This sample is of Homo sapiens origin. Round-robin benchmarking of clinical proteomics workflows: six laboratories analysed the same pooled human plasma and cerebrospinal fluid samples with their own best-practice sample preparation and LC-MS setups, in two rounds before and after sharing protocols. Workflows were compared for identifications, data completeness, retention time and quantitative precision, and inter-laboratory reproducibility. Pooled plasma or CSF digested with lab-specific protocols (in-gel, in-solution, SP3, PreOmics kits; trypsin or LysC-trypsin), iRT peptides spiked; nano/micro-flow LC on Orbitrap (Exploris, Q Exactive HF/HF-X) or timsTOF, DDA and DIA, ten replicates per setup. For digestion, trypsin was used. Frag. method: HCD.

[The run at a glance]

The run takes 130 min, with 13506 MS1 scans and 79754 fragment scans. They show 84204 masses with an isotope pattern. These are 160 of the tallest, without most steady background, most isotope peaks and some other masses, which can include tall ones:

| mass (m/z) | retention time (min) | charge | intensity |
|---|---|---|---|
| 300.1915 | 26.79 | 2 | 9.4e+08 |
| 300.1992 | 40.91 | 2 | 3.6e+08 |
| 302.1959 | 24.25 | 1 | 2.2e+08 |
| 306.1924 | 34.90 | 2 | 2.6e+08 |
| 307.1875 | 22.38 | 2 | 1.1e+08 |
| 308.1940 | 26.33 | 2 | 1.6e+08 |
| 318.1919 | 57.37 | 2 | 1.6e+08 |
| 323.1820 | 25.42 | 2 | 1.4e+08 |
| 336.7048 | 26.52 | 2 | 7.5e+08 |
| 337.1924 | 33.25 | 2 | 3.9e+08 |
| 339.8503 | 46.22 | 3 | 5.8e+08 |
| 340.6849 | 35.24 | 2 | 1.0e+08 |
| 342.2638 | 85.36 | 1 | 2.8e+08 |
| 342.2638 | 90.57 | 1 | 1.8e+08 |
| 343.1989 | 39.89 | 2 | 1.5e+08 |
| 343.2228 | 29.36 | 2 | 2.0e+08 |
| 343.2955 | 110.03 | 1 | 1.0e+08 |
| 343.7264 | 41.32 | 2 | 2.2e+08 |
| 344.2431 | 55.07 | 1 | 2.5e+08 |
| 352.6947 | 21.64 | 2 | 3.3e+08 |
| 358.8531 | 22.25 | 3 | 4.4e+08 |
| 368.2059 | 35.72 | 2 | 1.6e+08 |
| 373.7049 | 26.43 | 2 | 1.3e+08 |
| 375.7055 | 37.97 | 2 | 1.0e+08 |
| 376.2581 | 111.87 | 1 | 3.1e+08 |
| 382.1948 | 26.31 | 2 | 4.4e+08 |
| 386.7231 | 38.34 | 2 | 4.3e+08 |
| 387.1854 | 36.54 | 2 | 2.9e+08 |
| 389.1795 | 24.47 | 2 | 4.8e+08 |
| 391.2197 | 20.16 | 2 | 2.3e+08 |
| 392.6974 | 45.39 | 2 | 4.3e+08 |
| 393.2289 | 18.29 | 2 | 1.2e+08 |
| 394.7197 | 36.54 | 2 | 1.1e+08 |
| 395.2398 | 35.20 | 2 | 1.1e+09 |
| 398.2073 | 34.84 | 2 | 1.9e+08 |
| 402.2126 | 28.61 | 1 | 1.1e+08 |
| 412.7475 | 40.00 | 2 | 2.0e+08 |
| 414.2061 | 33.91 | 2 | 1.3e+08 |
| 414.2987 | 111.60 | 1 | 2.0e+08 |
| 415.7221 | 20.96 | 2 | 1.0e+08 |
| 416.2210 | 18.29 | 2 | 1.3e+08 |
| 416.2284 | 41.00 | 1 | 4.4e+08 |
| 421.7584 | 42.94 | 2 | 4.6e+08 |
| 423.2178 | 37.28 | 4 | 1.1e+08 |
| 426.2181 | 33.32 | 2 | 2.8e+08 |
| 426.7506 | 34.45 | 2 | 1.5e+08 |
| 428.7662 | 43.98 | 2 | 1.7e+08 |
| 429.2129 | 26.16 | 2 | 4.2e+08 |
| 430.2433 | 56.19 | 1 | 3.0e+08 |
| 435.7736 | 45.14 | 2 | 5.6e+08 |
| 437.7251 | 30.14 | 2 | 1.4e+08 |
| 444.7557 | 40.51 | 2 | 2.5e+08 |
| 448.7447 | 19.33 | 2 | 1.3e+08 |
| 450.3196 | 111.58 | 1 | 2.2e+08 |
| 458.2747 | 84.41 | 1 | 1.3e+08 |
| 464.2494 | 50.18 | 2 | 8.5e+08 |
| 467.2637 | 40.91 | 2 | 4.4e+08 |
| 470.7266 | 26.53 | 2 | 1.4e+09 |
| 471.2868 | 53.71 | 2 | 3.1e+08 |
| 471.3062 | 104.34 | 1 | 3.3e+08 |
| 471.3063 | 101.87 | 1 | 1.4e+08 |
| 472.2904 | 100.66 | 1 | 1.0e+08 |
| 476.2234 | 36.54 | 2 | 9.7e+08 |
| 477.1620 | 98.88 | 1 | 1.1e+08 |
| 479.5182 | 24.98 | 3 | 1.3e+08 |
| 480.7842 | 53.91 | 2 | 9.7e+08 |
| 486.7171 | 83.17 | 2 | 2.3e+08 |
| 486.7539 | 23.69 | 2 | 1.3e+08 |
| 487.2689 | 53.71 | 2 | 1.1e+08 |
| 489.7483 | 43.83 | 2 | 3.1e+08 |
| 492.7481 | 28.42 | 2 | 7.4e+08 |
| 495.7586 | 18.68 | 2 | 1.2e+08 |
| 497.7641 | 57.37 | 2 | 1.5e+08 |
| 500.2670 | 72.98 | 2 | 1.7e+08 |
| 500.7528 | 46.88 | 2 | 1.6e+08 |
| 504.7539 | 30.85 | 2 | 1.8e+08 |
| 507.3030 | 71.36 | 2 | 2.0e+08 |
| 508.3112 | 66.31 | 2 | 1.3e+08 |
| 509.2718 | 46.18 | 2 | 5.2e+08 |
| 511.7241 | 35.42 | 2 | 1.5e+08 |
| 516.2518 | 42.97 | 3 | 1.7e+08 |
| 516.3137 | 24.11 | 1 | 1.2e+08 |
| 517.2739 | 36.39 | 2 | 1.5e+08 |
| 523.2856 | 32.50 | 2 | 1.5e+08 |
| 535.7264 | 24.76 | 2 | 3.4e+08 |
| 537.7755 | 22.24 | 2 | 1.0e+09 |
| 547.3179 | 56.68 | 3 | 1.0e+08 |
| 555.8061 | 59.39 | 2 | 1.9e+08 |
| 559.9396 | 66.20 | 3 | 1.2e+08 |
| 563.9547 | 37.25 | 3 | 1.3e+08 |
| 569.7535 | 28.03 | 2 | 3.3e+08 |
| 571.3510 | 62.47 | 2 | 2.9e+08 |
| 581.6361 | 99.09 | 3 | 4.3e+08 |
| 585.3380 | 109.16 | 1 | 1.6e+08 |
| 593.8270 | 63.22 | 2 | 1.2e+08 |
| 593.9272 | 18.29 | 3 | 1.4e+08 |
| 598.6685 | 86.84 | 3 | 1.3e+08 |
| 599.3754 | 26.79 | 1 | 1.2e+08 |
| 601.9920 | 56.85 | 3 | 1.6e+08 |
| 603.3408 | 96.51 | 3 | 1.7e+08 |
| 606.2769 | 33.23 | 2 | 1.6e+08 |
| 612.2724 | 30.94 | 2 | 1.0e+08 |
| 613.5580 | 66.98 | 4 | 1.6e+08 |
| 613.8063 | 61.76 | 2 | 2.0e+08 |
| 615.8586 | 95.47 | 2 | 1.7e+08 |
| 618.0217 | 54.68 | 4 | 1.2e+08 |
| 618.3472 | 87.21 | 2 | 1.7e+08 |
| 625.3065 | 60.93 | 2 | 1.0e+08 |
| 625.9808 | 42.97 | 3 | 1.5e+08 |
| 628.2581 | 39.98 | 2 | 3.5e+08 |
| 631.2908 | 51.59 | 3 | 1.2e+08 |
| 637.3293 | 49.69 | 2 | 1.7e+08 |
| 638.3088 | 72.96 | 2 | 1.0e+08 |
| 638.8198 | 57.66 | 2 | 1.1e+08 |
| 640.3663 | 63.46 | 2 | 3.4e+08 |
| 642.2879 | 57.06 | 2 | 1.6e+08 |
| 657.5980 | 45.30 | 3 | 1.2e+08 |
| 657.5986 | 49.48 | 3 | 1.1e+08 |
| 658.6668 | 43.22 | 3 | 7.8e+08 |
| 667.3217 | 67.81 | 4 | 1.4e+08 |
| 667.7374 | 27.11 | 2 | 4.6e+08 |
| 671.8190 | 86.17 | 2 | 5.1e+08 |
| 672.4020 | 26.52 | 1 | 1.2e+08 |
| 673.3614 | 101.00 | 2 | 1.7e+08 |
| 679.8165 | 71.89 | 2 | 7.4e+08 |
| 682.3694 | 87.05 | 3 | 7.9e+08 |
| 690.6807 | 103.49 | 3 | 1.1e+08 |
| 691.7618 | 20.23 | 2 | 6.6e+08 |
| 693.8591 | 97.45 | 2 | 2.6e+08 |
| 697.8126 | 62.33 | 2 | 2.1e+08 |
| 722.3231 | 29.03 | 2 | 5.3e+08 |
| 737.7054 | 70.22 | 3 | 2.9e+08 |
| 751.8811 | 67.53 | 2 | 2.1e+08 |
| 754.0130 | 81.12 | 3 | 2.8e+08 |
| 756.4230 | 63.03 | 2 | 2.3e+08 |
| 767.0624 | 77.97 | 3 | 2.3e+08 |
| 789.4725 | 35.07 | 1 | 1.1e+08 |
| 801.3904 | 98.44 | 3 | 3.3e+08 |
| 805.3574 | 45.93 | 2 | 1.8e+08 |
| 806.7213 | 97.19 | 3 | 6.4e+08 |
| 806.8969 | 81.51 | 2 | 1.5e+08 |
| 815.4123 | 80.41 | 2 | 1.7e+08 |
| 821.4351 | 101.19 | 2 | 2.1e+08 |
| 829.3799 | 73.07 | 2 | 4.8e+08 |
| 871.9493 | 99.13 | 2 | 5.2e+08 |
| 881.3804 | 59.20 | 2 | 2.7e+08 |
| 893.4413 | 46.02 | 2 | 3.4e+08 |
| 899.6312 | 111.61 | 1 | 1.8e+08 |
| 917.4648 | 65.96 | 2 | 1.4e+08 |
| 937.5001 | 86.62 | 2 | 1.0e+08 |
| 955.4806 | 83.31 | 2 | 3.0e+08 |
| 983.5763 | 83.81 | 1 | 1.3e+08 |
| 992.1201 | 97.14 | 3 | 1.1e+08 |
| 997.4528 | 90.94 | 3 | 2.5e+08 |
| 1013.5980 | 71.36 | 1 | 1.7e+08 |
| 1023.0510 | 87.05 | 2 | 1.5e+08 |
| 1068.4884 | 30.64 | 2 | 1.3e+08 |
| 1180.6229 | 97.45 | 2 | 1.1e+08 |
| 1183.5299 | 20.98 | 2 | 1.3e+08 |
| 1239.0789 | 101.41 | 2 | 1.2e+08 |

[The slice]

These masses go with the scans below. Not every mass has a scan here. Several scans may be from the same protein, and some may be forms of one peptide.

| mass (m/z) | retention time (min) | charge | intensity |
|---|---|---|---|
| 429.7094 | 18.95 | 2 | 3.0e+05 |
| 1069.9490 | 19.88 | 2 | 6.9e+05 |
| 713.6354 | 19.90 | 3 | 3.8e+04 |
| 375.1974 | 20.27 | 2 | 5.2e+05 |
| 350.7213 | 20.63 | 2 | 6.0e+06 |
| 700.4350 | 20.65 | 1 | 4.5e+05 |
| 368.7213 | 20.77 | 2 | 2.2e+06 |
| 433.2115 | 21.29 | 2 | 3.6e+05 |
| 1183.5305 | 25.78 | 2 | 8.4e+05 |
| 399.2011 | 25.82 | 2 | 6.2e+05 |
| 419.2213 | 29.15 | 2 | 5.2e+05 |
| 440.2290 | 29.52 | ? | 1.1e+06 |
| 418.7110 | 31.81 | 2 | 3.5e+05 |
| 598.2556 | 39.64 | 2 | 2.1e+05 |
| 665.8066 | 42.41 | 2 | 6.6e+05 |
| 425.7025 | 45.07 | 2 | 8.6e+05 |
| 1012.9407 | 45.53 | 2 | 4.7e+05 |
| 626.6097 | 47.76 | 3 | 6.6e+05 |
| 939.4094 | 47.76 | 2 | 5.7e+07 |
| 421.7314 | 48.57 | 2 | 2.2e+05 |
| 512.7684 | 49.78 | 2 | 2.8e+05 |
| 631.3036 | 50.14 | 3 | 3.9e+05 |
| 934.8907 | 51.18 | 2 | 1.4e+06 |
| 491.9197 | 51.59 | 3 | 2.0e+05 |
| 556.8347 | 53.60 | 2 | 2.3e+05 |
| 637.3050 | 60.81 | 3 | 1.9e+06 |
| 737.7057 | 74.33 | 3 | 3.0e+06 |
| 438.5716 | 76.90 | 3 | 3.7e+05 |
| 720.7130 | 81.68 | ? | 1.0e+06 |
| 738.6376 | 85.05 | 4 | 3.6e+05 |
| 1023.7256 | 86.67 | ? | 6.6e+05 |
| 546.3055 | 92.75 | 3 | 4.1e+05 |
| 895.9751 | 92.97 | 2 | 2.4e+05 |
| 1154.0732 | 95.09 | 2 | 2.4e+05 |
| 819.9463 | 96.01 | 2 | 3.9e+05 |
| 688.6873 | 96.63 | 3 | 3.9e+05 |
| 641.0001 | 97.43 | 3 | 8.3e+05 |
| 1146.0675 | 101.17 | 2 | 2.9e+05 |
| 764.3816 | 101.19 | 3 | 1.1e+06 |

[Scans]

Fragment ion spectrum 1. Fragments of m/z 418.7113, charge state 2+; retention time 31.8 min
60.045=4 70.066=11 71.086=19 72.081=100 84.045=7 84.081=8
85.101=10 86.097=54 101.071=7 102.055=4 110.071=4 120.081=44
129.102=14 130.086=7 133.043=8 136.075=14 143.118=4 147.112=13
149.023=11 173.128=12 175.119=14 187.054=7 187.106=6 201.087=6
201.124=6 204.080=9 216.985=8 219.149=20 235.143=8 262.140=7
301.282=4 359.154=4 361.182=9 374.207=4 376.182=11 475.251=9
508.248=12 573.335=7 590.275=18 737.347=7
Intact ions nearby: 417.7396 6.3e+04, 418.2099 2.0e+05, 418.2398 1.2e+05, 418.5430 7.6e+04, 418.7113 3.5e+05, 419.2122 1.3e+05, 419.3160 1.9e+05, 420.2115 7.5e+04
Ion assignments: 72.081 [V immonium]; 120.081 [F immonium]; 219.149 [a2]; 590.275 [y5]; 129.102 [y1-H2O]; 147.112 [y1]; 376.182 [y3]; 475.251 [y4]; 84.081 [K-NH3 immonium]; 130.086 [y1-NH3]; 262.140 [y2]; 737.347 [y6]; 359.154 [y3-NH3]
Putative peptide: VFDVNDK - 99%

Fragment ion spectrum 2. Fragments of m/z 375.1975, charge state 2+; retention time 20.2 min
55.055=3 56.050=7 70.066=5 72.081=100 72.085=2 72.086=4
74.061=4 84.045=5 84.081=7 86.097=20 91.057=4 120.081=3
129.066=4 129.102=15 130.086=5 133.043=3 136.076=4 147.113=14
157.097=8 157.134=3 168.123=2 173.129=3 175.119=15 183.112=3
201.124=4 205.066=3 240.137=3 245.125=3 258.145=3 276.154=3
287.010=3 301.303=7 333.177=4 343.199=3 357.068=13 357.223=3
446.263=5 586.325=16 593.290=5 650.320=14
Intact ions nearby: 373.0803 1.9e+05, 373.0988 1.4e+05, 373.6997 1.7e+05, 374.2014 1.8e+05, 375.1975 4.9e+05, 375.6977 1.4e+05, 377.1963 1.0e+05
Ion assignments: 72.081 [V immonium]; 86.097 [L/I immonium]; 586.325 [y6-CH4SO]; 129.102 [a2]; 147.113 [y1]; 650.320 [y6]; 157.097 [b2]; 84.081 [K-NH3 immonium]; 130.086 [y1-NH3]; 446.263 [y4]; 84.045 [E-H2O immonium]; 593.290 [y5]; 333.177 [y3]; 258.145 [y2-H2O]; 205.066 [internal GM[Oxidation]]; 240.137 [b3-CH4SO]; 343.199 [p-CH4SO++]; 276.154 [y2]
Putative peptide: VGM[Oxidation]LGEK - 99%

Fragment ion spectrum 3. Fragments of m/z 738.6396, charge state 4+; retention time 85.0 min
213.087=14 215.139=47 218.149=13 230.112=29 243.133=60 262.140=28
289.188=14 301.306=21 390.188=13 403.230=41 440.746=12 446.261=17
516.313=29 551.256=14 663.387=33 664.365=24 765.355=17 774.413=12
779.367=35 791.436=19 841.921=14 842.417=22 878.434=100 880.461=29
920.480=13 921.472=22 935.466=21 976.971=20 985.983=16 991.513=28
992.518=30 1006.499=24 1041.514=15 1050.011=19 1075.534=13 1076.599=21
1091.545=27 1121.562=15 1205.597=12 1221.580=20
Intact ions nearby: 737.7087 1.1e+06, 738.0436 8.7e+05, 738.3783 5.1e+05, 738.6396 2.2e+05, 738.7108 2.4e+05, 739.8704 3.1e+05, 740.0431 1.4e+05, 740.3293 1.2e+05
Ion assignments: 403.230 [y4]; 663.387 [y6]; 516.313 [y5]; 1091.545 [y10]; 1050.011 [y19++]; 791.436 [y7]; 289.188 [y3]; 218.149 [y2]; 920.480 [y8]; 774.413 [y7-NH3]
Putative peptide: SRIQVRLGEHN[Deamidated]IDVLEGNEQFINAAK - 45%; or SRIQ[Deamidated]VRLGEHNIDVLEGNEQFINAAK - 15%; or SRIQVRLGEHNIDVLEGN[Deamidated]EQFINAAK - 5%; or SRIQVRLGEHNIDVLEGNEQFINAAK with an M+1 precursor - 5%

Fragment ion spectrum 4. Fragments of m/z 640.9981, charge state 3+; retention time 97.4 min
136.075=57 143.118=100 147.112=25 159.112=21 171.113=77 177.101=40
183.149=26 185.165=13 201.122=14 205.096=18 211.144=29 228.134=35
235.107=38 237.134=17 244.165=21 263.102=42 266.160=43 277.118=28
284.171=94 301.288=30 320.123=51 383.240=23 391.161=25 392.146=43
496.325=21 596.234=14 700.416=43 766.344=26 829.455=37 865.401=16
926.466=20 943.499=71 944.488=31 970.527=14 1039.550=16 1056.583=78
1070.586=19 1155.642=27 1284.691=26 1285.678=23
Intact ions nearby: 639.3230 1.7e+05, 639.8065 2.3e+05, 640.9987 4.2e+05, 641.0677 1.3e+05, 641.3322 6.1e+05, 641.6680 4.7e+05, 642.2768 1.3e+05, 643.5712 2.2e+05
Ion assignments: 143.118 [a2]; 284.171 [y2]; 1056.583 [y9]; 171.113 [b2]; 943.499 [y8]; 320.123 [internal GFD]; 700.416 [y6]; 266.160 [y2-H2O]; 392.146 [internal DFE]; 263.102 [internal FD]; 177.101 [internal GF-CO]; 235.107 [internal FD-CO]; 829.455 [y7]; 228.134 [b3]; 277.118 [internal FE]; 1155.642 [y10]; 766.344 [b7]; 1284.691 [y11]; 147.112 [y1]; 391.161 [internal AGFD]; 383.240 [y3]; 496.325 [y4]; 926.466 [y8-NH3]; 205.096 [internal GF]; 237.134 [internal VH]; 865.401 [b8]; 1039.550 [y9-NH3]
Putative peptide: VAGFDFEVLNEGFLVHK - 99%

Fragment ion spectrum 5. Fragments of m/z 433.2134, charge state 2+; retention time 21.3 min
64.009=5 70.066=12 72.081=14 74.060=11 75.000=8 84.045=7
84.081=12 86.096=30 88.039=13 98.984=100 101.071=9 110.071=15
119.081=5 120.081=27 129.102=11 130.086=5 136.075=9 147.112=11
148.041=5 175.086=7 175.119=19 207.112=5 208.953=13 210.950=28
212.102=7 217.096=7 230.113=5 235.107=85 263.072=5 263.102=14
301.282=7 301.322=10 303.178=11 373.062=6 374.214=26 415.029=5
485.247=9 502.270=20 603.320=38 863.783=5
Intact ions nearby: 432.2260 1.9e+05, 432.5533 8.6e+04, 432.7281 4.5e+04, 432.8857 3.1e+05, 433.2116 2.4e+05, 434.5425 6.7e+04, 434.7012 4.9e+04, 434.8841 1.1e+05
Ion assignments: 235.107 [a2]; 603.320 [y5]; 120.081 [F immonium]; 374.214 [y3]; 502.270 [y4]; 175.119 [y1]; 263.102 [b2]; 88.039 [a1]; 74.060 [T immonium]; 303.178 [y2]; 101.071 [Q immonium]; 485.247 [y4-NH3]; 212.102 [internal TQ-H2O]; 84.045 [Q-NH3 immonium]; 230.113 [internal TQ]
Putative peptide: DFTQAQR - 99%

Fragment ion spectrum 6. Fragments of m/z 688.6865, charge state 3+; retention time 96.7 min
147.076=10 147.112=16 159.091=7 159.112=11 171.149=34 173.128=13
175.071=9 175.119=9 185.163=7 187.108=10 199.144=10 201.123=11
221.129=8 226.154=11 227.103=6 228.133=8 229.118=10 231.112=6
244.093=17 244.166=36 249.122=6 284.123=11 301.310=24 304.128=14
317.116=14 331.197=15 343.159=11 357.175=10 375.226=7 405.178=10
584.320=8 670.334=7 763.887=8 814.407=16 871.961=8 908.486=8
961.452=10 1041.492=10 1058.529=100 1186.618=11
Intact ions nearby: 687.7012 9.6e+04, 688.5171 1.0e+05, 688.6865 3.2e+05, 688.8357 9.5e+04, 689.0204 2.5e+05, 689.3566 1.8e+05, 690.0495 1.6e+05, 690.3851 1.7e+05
Ion assignments: 1058.529 [y8]; 814.407 [y6]; 304.128 [b3-H2O]; 1186.618 [y9]; 343.159 [internal VQD]; 147.076 [a2]; 357.175 [internal QDL]; 1041.492 [y8-NH3]; 405.178 [b4-H2O]; 175.119 [y1]; 175.071 [b2]; 584.320 [y4]; 871.961 [y14++]
Putative peptide: SSFTVQDLKPFTEYVFR - 90%

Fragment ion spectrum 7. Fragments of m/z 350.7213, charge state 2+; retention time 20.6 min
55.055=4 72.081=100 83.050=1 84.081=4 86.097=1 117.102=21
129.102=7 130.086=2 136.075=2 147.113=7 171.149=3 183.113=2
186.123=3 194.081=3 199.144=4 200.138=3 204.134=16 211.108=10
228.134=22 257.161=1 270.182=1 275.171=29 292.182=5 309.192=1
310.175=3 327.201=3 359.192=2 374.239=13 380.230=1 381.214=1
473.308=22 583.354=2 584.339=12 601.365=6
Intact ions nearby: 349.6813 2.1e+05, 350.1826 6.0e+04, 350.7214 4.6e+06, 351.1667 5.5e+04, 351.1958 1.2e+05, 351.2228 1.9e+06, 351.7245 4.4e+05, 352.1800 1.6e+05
Ion assignments: 72.081 [V immonium]; 275.171 [y3]; 228.134 [b2]; 473.308 [y5]; 204.134 [y2]; 374.239 [y4]; 584.339 [y6-NH3]; 211.108 [b2-NH3]; 129.102 [y1-H2O]; 147.113 [y1]; 601.365 [y6]; 199.144 [internal VV]; 84.081 [K-NH3 immonium]; 327.201 [b3]; 171.149 [internal VV-CO]; 310.175 [b3-NH3]; 200.138 [a2]; 186.123 [y2-H2O]; 130.086 [y1-NH3]; 270.182 [internal VVA]; 309.192 [b3-H2O]; 257.161 [y3-H2O]
Putative peptide: VQVVAGK - 99%

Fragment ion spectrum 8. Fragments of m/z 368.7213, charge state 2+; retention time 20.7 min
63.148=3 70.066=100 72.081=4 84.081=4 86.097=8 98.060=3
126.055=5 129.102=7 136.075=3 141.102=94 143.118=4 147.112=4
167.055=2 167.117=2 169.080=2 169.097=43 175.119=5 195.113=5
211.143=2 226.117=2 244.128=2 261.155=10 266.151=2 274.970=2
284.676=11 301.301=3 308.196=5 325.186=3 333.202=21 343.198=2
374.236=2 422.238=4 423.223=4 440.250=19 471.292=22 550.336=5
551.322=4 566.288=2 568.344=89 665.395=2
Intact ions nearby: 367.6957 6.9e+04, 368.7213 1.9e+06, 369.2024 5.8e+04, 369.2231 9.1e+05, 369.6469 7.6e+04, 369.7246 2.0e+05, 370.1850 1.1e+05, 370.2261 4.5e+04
Ion assignments: 70.066 [P immonium]; 141.102 [a2]; 568.344 [y5]; 169.097 [b2]; 471.292 [y4]; 333.202 [y6++]; 284.676 [y5++]; 261.155 [y2]; 86.097 [L/I immonium]; 129.102 [y1-H2O]; 308.196 [internal PPI]; 195.113 [internal PP]; 84.081 [K-NH3 immonium]; 147.112 [y1]; 551.322 [y5-NH3]; 422.238 [internal PPIN]; 325.186 [internal PIN]; 167.117 [internal PP-CO]; 665.395 [y6]; 244.128 [y2-NH3]; 266.151 [b3]; 374.236 [y3]; 211.143 [internal PI]
Putative peptide: APPPINK - 99%

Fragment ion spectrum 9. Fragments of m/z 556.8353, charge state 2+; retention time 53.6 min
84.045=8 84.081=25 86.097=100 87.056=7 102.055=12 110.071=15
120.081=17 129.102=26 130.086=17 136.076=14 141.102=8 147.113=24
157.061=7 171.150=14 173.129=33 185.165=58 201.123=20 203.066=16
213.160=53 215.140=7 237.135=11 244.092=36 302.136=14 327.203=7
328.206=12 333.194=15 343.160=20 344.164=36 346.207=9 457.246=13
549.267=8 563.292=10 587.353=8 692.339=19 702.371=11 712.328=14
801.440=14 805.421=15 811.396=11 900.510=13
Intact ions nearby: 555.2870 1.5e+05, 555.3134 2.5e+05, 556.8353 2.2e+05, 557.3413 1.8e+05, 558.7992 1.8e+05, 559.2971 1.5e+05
Ion assignments: 86.097 [L/I immonium]; 185.165 [a2]; 213.160 [b2]; 129.102 [y1-H2O]; 84.081 [K-NH3 immonium]; 147.113 [y1]; 130.086 [y1-NH3]; 801.440 [y7]; 457.246 [y4-NH3]; 900.510 [y8]; 702.371 [y6]; 346.207 [y3]; 84.045 [Q-NH3 immonium]; 587.353 [y5]
Putative peptide: VLVVDIQAQK - 99%
Another precursor seems to contribute: SDVVYTDWK [z=2] - 203.066 [b2]; 302.136 [b3]; 549.267 [y4]; 712.328 [y5]; 811.396 [y6]

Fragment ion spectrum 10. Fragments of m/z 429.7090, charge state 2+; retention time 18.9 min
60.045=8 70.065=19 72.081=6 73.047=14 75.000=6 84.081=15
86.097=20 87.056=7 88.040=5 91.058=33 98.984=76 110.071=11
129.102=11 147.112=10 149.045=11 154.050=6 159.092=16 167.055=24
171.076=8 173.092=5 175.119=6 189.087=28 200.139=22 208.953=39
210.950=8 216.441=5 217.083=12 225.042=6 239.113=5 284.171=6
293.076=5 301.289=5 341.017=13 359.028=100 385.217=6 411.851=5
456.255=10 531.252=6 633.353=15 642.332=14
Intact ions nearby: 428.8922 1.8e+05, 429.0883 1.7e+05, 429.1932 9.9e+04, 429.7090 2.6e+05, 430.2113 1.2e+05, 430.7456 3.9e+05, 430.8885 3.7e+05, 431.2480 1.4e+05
Ion assignments: 189.087 [a2]; 159.092 [W immonium]; 84.081 [K-NH3 immonium]; 642.332 [y5]; 217.083 [b2]; 110.071 [H immonium]; 129.102 [y1-H2O]; 456.255 [y4]; 147.112 [y1]; 60.045 [a1]; 385.217 [y3]; 284.171 [y2]
Putative peptide: SEWATHK - 99%

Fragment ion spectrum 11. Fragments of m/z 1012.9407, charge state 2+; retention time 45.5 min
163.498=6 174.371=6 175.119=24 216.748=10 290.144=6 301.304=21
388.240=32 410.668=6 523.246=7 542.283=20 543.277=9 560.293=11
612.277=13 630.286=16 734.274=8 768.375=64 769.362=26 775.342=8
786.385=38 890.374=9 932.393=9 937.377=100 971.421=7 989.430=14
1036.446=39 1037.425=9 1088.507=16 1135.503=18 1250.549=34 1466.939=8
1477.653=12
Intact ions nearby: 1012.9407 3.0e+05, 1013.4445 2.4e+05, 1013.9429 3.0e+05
Ion assignments: 937.377 [y8]; 768.375 [y7-H2O]; 1036.446 [y9]; 786.385 [y7]; 1250.549 [y11]; 388.240 [y3]; 769.362 [y7-NH3]; 175.119 [y1]; 542.283 [y5-H2O]; 1135.503 [y10]; 1088.507 [b11]; 989.430 [b10]; 612.277 [internal PEGDGR]; 1477.653 [y13]; 560.293 [y5]; 890.374 [b9]; 775.342 [b8]; 971.421 [b10-H2O]
Putative peptide: GVSGSC[Carbamidomethyl]NIDVVC[Trioxidation]PEGDGRR - 90%

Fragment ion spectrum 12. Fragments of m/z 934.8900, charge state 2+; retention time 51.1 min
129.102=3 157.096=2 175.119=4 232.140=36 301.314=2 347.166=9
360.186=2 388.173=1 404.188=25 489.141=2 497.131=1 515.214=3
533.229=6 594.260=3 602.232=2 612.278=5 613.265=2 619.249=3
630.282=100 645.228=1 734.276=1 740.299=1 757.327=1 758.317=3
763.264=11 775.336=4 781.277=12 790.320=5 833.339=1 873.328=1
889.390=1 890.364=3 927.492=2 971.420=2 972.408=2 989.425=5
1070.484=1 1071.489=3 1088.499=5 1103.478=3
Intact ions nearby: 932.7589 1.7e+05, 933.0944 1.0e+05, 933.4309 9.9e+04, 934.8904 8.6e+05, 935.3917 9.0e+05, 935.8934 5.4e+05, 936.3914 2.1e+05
Relative to scan 11, this peptide measures about 156.10 Da lighter. The peaks in common include that scan's b8, b9, b10, b11 and y1. Shifted by that mass: that scan's y3 to 232.140 (y2 here), y5 to 404.188 (y4 here), y7 to 630.282 (y6 here), y8 to 781.277 (y7 here).
Ion assignments: 630.282 [y6]; 232.140 [y2]; 404.188 [y4]; 781.277 [y7]; 763.264 [y7-H2O]; 347.166 [y3]; 533.229 [y5]; 989.425 [b10]; 1088.499 [b11]; 775.336 [b8]; 175.119 [y1]; 758.317 [b8-NH3]; 129.102 [a2]; 515.214 [y5-H2O]; 890.364 [b9]; 157.096 [b2]; 972.408 [b10-NH3]; 971.420 [b10-H2O]; 645.228 [b7-NH3]; 1070.484 [b11-H2O]; 757.327 [b8-H2O]
Putative peptide: GVSGSC[Carbamidomethyl]NIDVVC[Trioxidation]PEGDGR - 90%

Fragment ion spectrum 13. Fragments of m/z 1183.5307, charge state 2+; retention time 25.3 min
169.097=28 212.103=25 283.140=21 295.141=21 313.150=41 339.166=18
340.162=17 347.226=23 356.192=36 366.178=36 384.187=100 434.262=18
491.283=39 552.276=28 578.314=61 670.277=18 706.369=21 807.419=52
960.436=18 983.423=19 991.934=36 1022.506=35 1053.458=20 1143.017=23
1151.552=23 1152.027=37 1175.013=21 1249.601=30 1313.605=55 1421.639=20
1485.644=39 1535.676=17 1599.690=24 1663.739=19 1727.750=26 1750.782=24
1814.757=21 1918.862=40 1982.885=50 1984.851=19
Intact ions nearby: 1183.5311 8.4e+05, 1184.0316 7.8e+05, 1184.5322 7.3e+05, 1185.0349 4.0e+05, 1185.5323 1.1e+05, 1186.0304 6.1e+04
Ion assignments: 384.187 [b4]; 578.314 [y6]; 1313.605 [y13]; 807.419 [y8]; 1982.885 [y21]; 313.150 [internal PNT]; 1918.862 [y21-CH4SO]; 1485.644 [y15]; 491.283 [y5]; 366.178 [b4-H2O]; 991.934 [y21++]; 356.192 [a4]; 1022.506 [y10]; 1249.601 [y13-CH4SO]; 552.276 [b6]; 169.097 [b2]; 1727.750 [y18]; 212.103 [internal PN]; 1750.782 [y19-CH4SO]; 1599.690 [y16]; 347.226 [y3]; 1175.013 [p-NH3++]; 295.141 [internal PNT-H2O]; 283.140 [b3]; 706.369 [y7]; 1053.458 [b12]; 983.423 [y21-NH3++]; 1663.739 [y18-CH4SO]; 434.262 [y4]
Putative peptide: APNTPASGANGDGSM[Oxidation]SQTQSGSTVK - 99%

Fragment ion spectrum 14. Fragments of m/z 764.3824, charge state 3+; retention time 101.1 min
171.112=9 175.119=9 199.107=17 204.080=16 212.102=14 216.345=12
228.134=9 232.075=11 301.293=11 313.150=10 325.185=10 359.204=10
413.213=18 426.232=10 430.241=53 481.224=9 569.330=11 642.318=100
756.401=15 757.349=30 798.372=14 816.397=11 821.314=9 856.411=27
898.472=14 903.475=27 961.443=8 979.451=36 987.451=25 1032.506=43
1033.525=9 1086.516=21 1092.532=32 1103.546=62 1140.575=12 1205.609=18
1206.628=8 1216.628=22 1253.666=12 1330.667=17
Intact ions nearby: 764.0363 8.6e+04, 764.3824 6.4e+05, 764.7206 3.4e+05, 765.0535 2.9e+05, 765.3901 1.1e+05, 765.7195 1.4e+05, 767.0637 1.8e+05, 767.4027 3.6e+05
Ion assignments: 642.318 [y6]; 430.241 [y4]; 979.451 [b10]; 1092.532 [b11]; 757.349 [y7]; 856.411 [y8]; 987.451 [y9]; 1086.516 [y10]; 1205.609 [b12]; 413.213 [y4-NH3]; 798.372 [b9-H2O]; 816.397 [b9]; 325.185 [internal PGAV]; 313.150 [y6-NH3++]; 359.204 [y3]; 171.112 [internal AV]; 228.134 [internal GAV]; 175.119 [y1]; 961.443 [b10-H2O]
Putative peptide: FPGAVDGATYILVMVDPDAPSR - 99%

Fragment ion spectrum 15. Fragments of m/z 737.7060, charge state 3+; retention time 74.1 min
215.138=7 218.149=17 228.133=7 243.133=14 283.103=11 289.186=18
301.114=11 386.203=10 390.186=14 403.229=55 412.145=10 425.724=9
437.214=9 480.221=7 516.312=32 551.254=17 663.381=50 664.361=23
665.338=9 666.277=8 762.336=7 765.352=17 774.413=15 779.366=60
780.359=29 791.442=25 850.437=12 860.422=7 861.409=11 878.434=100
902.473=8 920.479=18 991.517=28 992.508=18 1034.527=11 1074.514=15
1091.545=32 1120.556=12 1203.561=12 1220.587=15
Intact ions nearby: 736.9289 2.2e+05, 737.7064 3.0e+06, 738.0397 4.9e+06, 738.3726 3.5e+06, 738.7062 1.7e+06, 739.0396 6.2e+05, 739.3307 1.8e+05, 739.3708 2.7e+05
Ion assignments: 878.434 [b8]; 779.366 [b7]; 403.229 [y4]; 663.381 [y6]; 1091.545 [y10]; 516.312 [y5]; 991.517 [b9]; 791.442 [y7]; 920.479 [y8]; 289.186 [y3]; 551.254 [b5]; 218.149 [y2]; 774.413 [y7-NH3]; 1074.514 [y10-NH3]; 1220.587 [y11]; 390.186 [b7++]; 243.133 [internal LE]; 850.437 [a8]; 1203.561 [y11-NH3]; 1120.556 [b10]; 301.114 [internal EGN]; 861.409 [b8-NH3]; 1034.527 [y9]; 283.103 [internal EGN-H2O]; 386.203 [y4-NH3]; 437.214 [b4]; 902.473 [y8-H2O]; 215.138 [internal LE-CO]; 860.422 [b8-H2O]; 762.336 [b7-NH3]; 480.221 [internal HNID]; 228.133 [internal NI]
Putative peptide: LGEHNIDVLEGNEQFINAAK - 99%

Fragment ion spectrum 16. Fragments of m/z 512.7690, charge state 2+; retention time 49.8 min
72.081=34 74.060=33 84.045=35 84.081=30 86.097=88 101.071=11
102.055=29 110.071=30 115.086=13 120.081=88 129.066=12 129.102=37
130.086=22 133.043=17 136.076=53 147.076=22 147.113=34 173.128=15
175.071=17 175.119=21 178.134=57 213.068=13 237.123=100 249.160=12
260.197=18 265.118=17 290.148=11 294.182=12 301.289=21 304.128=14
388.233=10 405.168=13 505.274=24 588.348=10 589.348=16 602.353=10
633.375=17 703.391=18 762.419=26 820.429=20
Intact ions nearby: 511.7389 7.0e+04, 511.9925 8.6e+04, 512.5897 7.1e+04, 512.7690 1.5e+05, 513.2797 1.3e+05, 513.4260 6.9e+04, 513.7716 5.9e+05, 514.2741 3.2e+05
Ion assignments: 120.081 [F immonium]; 86.097 [L/I immonium]; 129.102 [y1-H2O]; 84.045 [Q-NH3 immonium]; 147.113 [y1]; 72.081 [V immonium]; 74.060 [T immonium]; 84.081 [K-NH3 immonium]; 130.086 [y1-NH3]; 147.076 [a2]; 260.197 [y2]; 703.391 [y6]; 175.071 [b2]; 304.128 [b3-H2O]; 101.071 [Q immonium]; 602.353 [y5]
Putative peptide: SSFTVQDLK - 99%

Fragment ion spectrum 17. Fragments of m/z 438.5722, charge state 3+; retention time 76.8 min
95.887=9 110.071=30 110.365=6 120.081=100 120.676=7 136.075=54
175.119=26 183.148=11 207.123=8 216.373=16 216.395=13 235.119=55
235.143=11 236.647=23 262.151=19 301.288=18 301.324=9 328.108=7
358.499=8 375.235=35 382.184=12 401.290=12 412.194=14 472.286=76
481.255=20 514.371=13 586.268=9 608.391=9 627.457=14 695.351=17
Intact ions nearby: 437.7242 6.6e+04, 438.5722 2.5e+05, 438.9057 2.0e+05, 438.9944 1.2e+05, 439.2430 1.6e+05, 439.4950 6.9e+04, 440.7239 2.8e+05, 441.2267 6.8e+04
Ion assignments: 120.081 [F immonium]; 472.286 [y4]; 235.119 [b2]; 375.235 [y3]; 110.071 [H immonium]; 175.119 [y1]; 236.647 [y4++]; 481.255 [b4]; 262.151 [y2]; 695.351 [b6]; 382.184 [b3]; 207.123 [a2]
Putative peptide: PHFVVDFPLSR - 99%

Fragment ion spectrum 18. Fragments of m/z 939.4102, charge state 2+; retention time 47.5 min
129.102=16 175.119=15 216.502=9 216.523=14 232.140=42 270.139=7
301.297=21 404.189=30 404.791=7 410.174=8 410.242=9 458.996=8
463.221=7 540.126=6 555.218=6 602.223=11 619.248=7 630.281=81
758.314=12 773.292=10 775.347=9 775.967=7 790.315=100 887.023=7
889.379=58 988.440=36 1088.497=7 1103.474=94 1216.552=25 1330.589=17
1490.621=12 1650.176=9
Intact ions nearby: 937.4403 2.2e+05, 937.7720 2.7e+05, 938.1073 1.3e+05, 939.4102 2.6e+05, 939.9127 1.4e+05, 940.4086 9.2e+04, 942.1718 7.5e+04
Relative to scan 12, the neutral mass is about 9.04 Da heavier. The peaks in common include scan 12's b8, b11, y1, y2, y4 and y6. Moved by the same mass: that scan's y7 to 790.315.
Ion assignments: 790.315 [y7]; 1103.474 [y10]; 630.281 [y6]; 889.379 [y8]; 232.140 [y2]; 988.440 [y9]; 404.189 [y4]; 1216.552 [y11]; 1330.589 [y12]; 129.102 [a2]; 175.119 [y1]; 758.314 [b8-NH3]; 1490.621 [y13]; 773.292 [y7-NH3]; 775.347 [b8]; 1088.497 [b11]
Putative peptide: GVSGSC[Carbamidomethyl]NIDVVC[Carbamidomethyl]PEGDGR - 99%

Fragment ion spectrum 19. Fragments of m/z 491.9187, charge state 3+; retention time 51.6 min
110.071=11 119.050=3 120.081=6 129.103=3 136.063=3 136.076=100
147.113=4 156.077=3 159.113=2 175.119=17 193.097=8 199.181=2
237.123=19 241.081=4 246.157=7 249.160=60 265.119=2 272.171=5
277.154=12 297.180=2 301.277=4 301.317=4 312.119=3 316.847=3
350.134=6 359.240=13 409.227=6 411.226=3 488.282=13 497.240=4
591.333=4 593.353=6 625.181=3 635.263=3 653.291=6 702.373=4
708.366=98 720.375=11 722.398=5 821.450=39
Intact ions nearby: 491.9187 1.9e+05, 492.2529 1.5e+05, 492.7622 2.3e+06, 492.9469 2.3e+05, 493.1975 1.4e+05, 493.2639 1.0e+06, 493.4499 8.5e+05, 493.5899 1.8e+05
Ion assignments: 821.450 [y7]; 175.119 [y1]; 110.071 [H immonium]; 593.353 [y5]; 409.227 [b4]; 653.291 [b6]; 722.398 [y6]; 272.171 [y2]; 297.180 [y5++]
Putative peptide: HSALEDVEALHPR - 98%

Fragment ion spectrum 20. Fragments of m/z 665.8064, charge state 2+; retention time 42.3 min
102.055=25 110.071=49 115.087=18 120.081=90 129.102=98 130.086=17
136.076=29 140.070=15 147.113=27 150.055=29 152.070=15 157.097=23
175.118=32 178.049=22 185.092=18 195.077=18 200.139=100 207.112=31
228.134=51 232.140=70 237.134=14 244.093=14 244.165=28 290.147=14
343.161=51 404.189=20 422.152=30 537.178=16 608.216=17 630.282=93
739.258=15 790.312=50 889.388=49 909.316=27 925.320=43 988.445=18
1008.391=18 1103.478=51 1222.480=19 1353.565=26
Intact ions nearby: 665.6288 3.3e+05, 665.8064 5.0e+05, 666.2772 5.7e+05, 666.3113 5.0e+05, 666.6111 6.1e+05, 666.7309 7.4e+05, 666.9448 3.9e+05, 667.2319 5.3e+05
Against scan 18, this peptide measures about 547.21 Da lighter. The peaks in common include that scan's y1, y2, y4, y6, y7, y8, y9 and y10. Shifted by that mass: scan 18's b8 to 228.134 (b2 here).
Ion assignments: 200.139 [a2]; 630.282 [y6]; 232.140 [y2]; 228.134 [b2]; 343.161 [b3]; 1103.478 [y10]; 790.312 [y7]; 889.388 [y8]; 175.118 [y1]; 102.055 [E immonium]; 404.189 [y4]; 988.445 [y9]
Putative peptide: NIDVVC[Carbamidomethyl]PEGDGR - 99%

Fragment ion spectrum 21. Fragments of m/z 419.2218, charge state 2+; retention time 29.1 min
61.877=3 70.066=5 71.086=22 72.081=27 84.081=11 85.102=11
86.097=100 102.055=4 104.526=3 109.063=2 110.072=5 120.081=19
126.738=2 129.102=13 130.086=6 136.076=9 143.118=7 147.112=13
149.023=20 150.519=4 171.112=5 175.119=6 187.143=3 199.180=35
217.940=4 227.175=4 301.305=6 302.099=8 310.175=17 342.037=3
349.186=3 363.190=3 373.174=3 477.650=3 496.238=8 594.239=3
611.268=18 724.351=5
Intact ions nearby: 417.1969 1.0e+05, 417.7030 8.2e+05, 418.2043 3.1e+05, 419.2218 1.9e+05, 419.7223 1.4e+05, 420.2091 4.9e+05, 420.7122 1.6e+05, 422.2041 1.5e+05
Ion assignments: 86.097 [L/I immonium]; 199.180 [a2]; 611.268 [y5]; 310.175 [y2]; 147.112 [y1]; 129.102 [y1-H2O]; 84.081 [K-NH3 immonium]; 136.076 [Y immonium]; 302.099 [internal DGE]; 496.238 [y4]; 130.086 [y1-NH3]; 724.351 [y6]; 227.175 [b2]; 102.055 [E immonium]; 594.239 [y5-NH3]
Putative peptide: LIDGEYK - 98%

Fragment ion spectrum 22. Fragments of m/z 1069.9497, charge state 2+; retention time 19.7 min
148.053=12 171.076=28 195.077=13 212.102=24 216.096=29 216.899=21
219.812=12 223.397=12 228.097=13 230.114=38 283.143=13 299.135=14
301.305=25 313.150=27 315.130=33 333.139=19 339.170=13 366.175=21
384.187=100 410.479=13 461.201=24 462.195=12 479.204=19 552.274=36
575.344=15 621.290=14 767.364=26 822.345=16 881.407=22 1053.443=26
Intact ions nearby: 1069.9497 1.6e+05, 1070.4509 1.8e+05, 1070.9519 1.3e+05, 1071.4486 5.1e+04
Compared with scan 13, the neutral mass is about 227.16 Da lighter. Recurring here: that scan's b3, b4, b6 and b12. Moved by the same mass: scan 13's y7 to 479.204 (y5 here).
Ion assignments: 384.187 [b4]; 230.114 [internal QT]; 552.274 [b6]; 216.096 [internal NT]; 313.150 [internal PNT]; 1053.443 [b12]; 767.364 [b9]; 212.102 [internal PN]; 461.201 [y5-H2O]; 881.407 [b10]; 366.175 [b4-H2O]; 479.204 [y5]; 333.139 [y4-H2O]; 621.290 [b7-H2O]; 283.143 [b3]
Putative peptide: APNTPASGANGDGSM[Oxidation]SQTQSGST - 90%

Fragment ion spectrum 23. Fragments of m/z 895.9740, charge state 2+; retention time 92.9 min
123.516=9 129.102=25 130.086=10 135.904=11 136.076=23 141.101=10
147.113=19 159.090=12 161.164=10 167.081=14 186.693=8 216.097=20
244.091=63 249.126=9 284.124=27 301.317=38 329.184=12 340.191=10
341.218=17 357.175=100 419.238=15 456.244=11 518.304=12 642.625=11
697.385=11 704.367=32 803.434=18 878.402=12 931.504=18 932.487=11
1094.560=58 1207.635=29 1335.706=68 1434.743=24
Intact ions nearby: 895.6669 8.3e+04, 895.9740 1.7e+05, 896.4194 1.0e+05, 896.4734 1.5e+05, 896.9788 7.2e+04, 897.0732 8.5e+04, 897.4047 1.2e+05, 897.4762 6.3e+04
Ion assignments: 357.175 [b3]; 1335.706 [y11]; 244.091 [b2]; 1094.560 [y9]; 704.367 [y6]; 1207.635 [y10]; 136.076 [Y immonium]; 216.097 [a2]; 931.504 [y8]; 803.434 [y7]; 341.218 [internal LVQ]; 419.238 [y3]; 518.304 [y4]; 329.184 [a3]; 456.244 [b4]; 697.385 [b6]
Putative peptide: NELVQLYQVGEVRPF - 99%

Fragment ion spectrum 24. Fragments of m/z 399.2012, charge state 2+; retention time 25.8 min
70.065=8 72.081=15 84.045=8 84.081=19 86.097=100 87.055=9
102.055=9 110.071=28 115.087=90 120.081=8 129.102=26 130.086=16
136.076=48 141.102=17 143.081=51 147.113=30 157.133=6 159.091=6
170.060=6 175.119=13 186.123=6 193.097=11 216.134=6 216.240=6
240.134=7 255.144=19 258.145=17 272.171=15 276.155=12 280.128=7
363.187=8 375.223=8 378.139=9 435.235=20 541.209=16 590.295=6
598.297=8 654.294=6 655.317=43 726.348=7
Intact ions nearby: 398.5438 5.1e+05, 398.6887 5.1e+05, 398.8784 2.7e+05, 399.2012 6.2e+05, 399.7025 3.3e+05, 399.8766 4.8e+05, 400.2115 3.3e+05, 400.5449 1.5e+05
Ion assignments: 115.087 [a2]; 143.081 [b2]; 136.076 [Y immonium]; 655.317 [y5]; 435.235 [y3]; 255.144 [y2-NH3]; 272.171 [y2]; 175.119 [y1]; 598.297 [y4]; 70.065 [P immonium]
Putative peptide: AAGYYPR - 99%

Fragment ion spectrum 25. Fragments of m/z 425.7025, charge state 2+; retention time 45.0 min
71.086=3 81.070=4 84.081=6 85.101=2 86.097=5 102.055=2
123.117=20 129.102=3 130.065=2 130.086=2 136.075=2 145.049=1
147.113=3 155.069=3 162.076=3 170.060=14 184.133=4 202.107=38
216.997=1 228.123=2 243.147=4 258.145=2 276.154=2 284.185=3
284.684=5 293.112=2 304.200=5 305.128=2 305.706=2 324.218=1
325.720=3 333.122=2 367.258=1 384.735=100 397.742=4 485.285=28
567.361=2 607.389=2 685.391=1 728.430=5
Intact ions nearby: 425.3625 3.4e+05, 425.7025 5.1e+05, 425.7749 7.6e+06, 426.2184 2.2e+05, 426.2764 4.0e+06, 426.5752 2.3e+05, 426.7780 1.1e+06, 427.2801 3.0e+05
Ion assignments: 84.081 [K-NH3 immonium]; 86.097 [L/I immonium]; 129.102 [y1-H2O]; 147.113 [y1]; 130.086 [y1-NH3]; 258.145 [y2-H2O]; 276.154 [y2]; 102.055 [E immonium]
Putative peptide: M[Oxidation]NEALEK - 30%

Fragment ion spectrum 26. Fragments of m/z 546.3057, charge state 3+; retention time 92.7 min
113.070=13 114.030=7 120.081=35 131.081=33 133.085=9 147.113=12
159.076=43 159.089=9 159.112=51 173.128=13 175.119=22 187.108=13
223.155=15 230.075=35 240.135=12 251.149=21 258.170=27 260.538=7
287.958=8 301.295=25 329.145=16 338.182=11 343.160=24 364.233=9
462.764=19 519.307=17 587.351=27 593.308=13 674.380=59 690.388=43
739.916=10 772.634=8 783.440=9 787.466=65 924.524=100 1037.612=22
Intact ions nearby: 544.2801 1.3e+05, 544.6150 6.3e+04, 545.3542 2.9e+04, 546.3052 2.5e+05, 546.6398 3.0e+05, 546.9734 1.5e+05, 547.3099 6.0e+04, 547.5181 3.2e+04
Ion assignments: 924.524 [y8]; 787.466 [y7]; 674.380 [y6]; 159.112 [internal SV-CO]; 159.076 [b2]; 690.388 [y12++]; 230.075 [internal DN]; 131.081 [a2]; 587.351 [y5]; 343.160 [internal DNL]; 1037.612 [y9]; 175.119 [y1]; 251.149 [internal LH]; 462.764 [y8++]; 519.307 [y9++]; 329.145 [internal VDN]; 223.155 [internal LH-CO]; 187.108 [internal SV]; 240.135 [b3-H2O]; 338.182 [internal HLS]; 739.916 [y13++]; 364.233 [internal LLH]; 783.440 [y14++]
Putative peptide: ASVDNLLHLSGLLER - 99%

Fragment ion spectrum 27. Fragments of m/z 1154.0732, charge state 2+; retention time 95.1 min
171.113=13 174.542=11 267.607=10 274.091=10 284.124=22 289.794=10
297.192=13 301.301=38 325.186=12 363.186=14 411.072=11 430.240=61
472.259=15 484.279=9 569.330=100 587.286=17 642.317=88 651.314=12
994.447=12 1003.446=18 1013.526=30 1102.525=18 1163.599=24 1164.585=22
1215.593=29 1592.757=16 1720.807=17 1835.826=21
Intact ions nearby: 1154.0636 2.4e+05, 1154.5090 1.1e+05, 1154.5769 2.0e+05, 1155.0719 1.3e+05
Against scan 14, the neutral mass is about 16.01 Da heavier. Recurring here: scan 14's y4 and y6. Shifted by that mass: scan 14's y9 to 1003.446, y10 to 1102.525.
Ion assignments: 642.317 [y6]; 430.240 [y4]; 1215.593 [y11]; 284.124 [internal PDA]; 1003.446 [y9]; 1102.525 [y10]; 587.286 [b6]; 472.259 [b5]; 325.186 [internal PGAV]
Putative peptide: FPGAVDGATYILVM[Oxidation]VDPDAPSR - 90%

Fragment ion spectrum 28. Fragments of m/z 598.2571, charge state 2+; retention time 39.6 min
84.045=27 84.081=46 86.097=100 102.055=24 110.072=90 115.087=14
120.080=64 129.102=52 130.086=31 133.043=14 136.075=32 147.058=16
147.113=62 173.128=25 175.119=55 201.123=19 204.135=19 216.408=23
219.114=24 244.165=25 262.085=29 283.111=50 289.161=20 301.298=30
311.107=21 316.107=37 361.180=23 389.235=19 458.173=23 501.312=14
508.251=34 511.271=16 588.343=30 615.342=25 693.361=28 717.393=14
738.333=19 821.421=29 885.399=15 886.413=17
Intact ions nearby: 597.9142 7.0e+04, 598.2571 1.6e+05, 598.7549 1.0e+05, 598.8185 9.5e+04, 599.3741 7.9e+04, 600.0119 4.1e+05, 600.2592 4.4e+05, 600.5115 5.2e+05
Ion assignments: none made
Putative peptide: unidentified

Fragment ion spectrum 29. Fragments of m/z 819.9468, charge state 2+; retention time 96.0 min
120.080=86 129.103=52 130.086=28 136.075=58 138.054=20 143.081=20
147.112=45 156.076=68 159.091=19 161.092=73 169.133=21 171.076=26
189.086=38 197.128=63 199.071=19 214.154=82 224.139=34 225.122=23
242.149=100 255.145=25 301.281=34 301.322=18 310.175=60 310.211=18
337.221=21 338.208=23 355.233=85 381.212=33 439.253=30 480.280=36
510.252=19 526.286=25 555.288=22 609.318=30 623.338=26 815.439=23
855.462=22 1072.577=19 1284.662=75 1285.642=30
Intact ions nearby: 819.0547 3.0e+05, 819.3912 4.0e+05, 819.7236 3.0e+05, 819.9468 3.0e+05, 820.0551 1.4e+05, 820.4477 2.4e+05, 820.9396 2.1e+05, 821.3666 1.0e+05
Ion assignments: 242.149 [b2]; 120.080 [F immonium]; 355.233 [b3]; 214.154 [a2]; 1284.662 [y12]; 156.076 [y1]; 224.139 [b2-H2O]; 439.253 [internal LLPD]; 255.145 [y2]; 225.122 [b2-NH3]; 338.208 [b3-NH3]; 815.439 [y7]; 555.288 [y5]; 337.221 [b3-H2O]; 1072.577 [y10]
Putative peptide: QLLPDGSLFISNVVH - 99%

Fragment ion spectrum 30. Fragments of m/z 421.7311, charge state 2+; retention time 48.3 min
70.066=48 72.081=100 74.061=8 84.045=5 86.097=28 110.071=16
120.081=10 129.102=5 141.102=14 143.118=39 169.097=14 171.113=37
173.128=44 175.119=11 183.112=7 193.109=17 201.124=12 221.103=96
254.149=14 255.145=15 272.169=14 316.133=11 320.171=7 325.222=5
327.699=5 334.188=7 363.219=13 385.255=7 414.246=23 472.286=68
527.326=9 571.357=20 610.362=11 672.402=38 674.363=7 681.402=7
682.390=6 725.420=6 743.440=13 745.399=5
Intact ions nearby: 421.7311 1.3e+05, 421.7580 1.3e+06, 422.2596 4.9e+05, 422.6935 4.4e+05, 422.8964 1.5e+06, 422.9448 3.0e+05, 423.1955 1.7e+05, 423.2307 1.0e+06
Ion assignments: 70.066 [P immonium]; 86.097 [L/I immonium]; 414.246 [y4]; 141.102 [a2]; 169.097 [b2]; 175.119 [y1]; 610.362 [y6-CH4SO]; 316.133 [b3]; 527.326 [y5]; 681.402 [y7-CH4SO]; 674.363 [y6]; 745.399 [y7]
Putative peptide: PAM[Oxidation]LPAAR - 85%

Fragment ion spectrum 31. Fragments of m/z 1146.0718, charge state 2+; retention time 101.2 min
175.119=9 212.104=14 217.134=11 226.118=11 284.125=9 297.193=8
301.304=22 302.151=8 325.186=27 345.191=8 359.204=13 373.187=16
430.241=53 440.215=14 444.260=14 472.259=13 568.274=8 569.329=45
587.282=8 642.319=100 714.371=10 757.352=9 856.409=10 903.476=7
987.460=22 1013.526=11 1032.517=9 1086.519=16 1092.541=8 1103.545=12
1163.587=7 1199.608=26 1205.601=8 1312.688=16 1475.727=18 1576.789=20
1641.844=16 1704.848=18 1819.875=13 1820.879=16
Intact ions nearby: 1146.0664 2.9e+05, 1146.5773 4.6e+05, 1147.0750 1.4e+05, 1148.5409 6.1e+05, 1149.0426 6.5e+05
The same neutral mass as scan 14, in a different charge state and at about the same time. Recurring here: scan 14's y1, y3, y4, y6, y7, y8, y9 and y10.
Ion assignments: 642.319 [y6]; 430.241 [y4]; 325.186 [internal PGAV]; 1199.608 [y11]; 987.460 [y9]; 1576.789 [y14]; 1475.727 [y13]; 1704.848 [y16]; 1086.519 [y10]; 1312.688 [y12]; 1820.879 [y17 isotope]; 373.187 [b4]; 444.260 [a5]; 440.215 [internal PGAVD]; 1819.875 [y17]; 359.204 [y3]; 472.259 [b5]; 217.134 [a2]; 226.118 [internal PGA]; 856.409 [y8]; 757.352 [y7]; 284.125 [internal PDA]; 175.119 [y1]; 345.191 [a4]; 587.282 [b6]; 1092.541 [b11]; 302.151 [b3]; 1205.601 [b12]
Putative peptide: FPGAVDGATYILVMVDPDAPSR - 99%

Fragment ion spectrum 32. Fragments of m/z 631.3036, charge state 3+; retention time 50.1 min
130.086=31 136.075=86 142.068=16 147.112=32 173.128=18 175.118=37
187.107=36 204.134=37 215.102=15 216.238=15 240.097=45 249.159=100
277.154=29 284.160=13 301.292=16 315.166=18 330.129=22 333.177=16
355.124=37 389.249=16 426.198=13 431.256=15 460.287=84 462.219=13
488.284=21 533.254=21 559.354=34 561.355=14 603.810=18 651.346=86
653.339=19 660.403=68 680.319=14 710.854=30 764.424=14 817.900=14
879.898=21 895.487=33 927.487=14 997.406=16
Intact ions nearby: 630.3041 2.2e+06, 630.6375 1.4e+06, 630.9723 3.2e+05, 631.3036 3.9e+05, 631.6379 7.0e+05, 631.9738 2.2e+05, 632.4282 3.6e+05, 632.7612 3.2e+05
Ion assignments: 136.075 [Y immonium]; 240.097 [b2-H2O]; 355.124 [b3-H2O]; 895.487 [y8]; 147.112 [y1]; 130.086 [y1-NH3]; 710.854 [y13++]; 330.129 [internal DVD]; 653.339 [y12++]; 603.810 [y11++]; 997.406 [b9]; 431.256 [y4]; 817.900 [y15++]
Putative peptide: EQDVDVSSHSYTINGLK - 90%

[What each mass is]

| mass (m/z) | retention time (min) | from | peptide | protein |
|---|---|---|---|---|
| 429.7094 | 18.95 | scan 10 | SEWATHK | IL6ST |
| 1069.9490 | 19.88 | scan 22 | APNTPASGANGDGSM[Oxidation]SQTQSGST | Protease 1 (P15636) of Achromobacter lyticus, a contaminant |
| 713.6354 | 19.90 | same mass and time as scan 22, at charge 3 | APNTPASGANGDGSM[Oxidation]SQTQSGST | Protease 1 (P15636) of Achromobacter lyticus, a contaminant |
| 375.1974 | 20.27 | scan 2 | VGM[Oxidation]LGEK | C16orf89 |
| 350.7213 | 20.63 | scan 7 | VQVVAGK | KNG1 |
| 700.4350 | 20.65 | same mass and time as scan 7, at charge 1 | VQVVAGK | KNG1 |
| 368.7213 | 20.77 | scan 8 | APPPINK | NBL1 |
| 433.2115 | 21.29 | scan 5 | DFTQAQR | RELN |
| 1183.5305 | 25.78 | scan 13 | APNTPASGANGDGSM[Oxidation]SQTQSGSTVK | Protease 1 (P15636) of Achromobacter lyticus, a contaminant |
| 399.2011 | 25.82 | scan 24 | AAGYYPR | RELN |
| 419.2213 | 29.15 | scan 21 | LIDGEYK | ITIH5 |
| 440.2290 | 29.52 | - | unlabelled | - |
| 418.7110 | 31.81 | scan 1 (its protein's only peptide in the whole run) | VFDVNDK | EFNA5 (rests on one peptide) |
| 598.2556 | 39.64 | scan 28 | unlabelled | - |
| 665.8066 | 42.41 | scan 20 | NIDVVC[Carbamidomethyl]PEGDGR | Protease 1 (P15636) of Achromobacter lyticus, a contaminant |
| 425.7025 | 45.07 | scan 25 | M[Oxidation]NEALEK (only a guess) | NEFL, if the peptide is right |
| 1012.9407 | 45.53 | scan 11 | GVSGSC[Carbamidomethyl]NIDVVC[Trioxidation]PEGDGRR | Protease 1 (P15636) of Achromobacter lyticus, a contaminant |
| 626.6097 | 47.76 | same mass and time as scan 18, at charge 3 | GVSGSC[Carbamidomethyl]NIDVVC[Carbamidomethyl]PEGDGR | Protease 1 (P15636) of Achromobacter lyticus, a contaminant |
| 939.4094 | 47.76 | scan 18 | GVSGSC[Carbamidomethyl]NIDVVC[Carbamidomethyl]PEGDGR | Protease 1 (P15636) of Achromobacter lyticus, a contaminant |
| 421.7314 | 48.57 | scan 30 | PAM[Oxidation]LPAAR | YIPF3 |
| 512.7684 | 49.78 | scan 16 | SSFTVQDLK | IL6ST |
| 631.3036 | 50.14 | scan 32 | EQDVDVSSHSYTINGLK | NEO1 |
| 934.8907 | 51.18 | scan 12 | GVSGSC[Carbamidomethyl]NIDVVC[Trioxidation]PEGDGR | Protease 1 (P15636) of Achromobacter lyticus, a contaminant |
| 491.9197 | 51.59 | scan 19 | HSALEDVEALHPR | RGMB |
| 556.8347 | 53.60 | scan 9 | VLVVDIQAQK | FSTL4 |
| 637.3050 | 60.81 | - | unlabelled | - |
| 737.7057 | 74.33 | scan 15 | LGEHNIDVLEGNEQFINAAK | Trypsin (P00761) of Sus scrofa, a contaminant |
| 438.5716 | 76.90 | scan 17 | PHFVVDFPLSR | ITIH5 |
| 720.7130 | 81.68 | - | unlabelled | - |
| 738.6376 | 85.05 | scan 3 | SRIQVRLGEHN[Deamidated]IDVLEGNEQFINAAK (only a guess) | Trypsin (P00761) of Sus scrofa, a contaminant, if the peptide is right |
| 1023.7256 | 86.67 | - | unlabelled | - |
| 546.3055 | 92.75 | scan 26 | ASVDNLLHLSGLLER | B4GAT1 |
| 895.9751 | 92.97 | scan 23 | NELVQLYQVGEVRPF | B4GAT1 |
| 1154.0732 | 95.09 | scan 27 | FPGAVDGATYILVM[Oxidation]VDPDAPSR | PEBP4 |
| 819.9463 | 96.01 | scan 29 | QLLPDGSLFISNVVH | NEO1 |
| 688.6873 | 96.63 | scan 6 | SSFTVQDLKPFTEYVFR | IL6ST |
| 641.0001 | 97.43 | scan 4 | VAGFDFEVLNEGFLVHK | B4GAT1 |
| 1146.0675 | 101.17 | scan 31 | FPGAVDGATYILVMVDPDAPSR | PEBP4 |
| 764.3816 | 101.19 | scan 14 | FPGAVDGATYILVMVDPDAPSR | PEBP4 |

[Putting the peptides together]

- Scans 4, 23 and 26: 3 peptides of Beta-1,4-glucuronyltransferase 1 (B4GAT1, O43505). These scans cover residues 101-115, 273-287 and 358-374 of its 415 residues.
- Scans 5 and 24: 2 peptides of Reelin (RELN, P78509). These scans cover residues 26-32 and 3381-3387 of its 3460 residues.
- Scans 6, 10 and 16: 3 peptides of Interleukin-6 receptor subunit beta (IL6ST, P40189). These scans cover residues 162-168 and 282-298 of its 918 residues.
- Scans 11, 12, 13, 18, 20 and 22: 5 peptides of Protease 1 (P15636, Achromobacter lyticus), a common contaminant. These scans cover residues 206-224 and 287-311 of its 653 residues.
- Scans 17 and 21: 2 peptides of Inter-alpha-trypsin inhibitor heavy chain H5 (ITIH5, Q86UX2). These scans cover residues 682-692 and 914-920 of its 942 residues.
- Scans 29 and 32: 2 peptides of Neogenin (NEO1, Q92859). These scans cover residues 102-116 and 584-600 of its 1461 residues.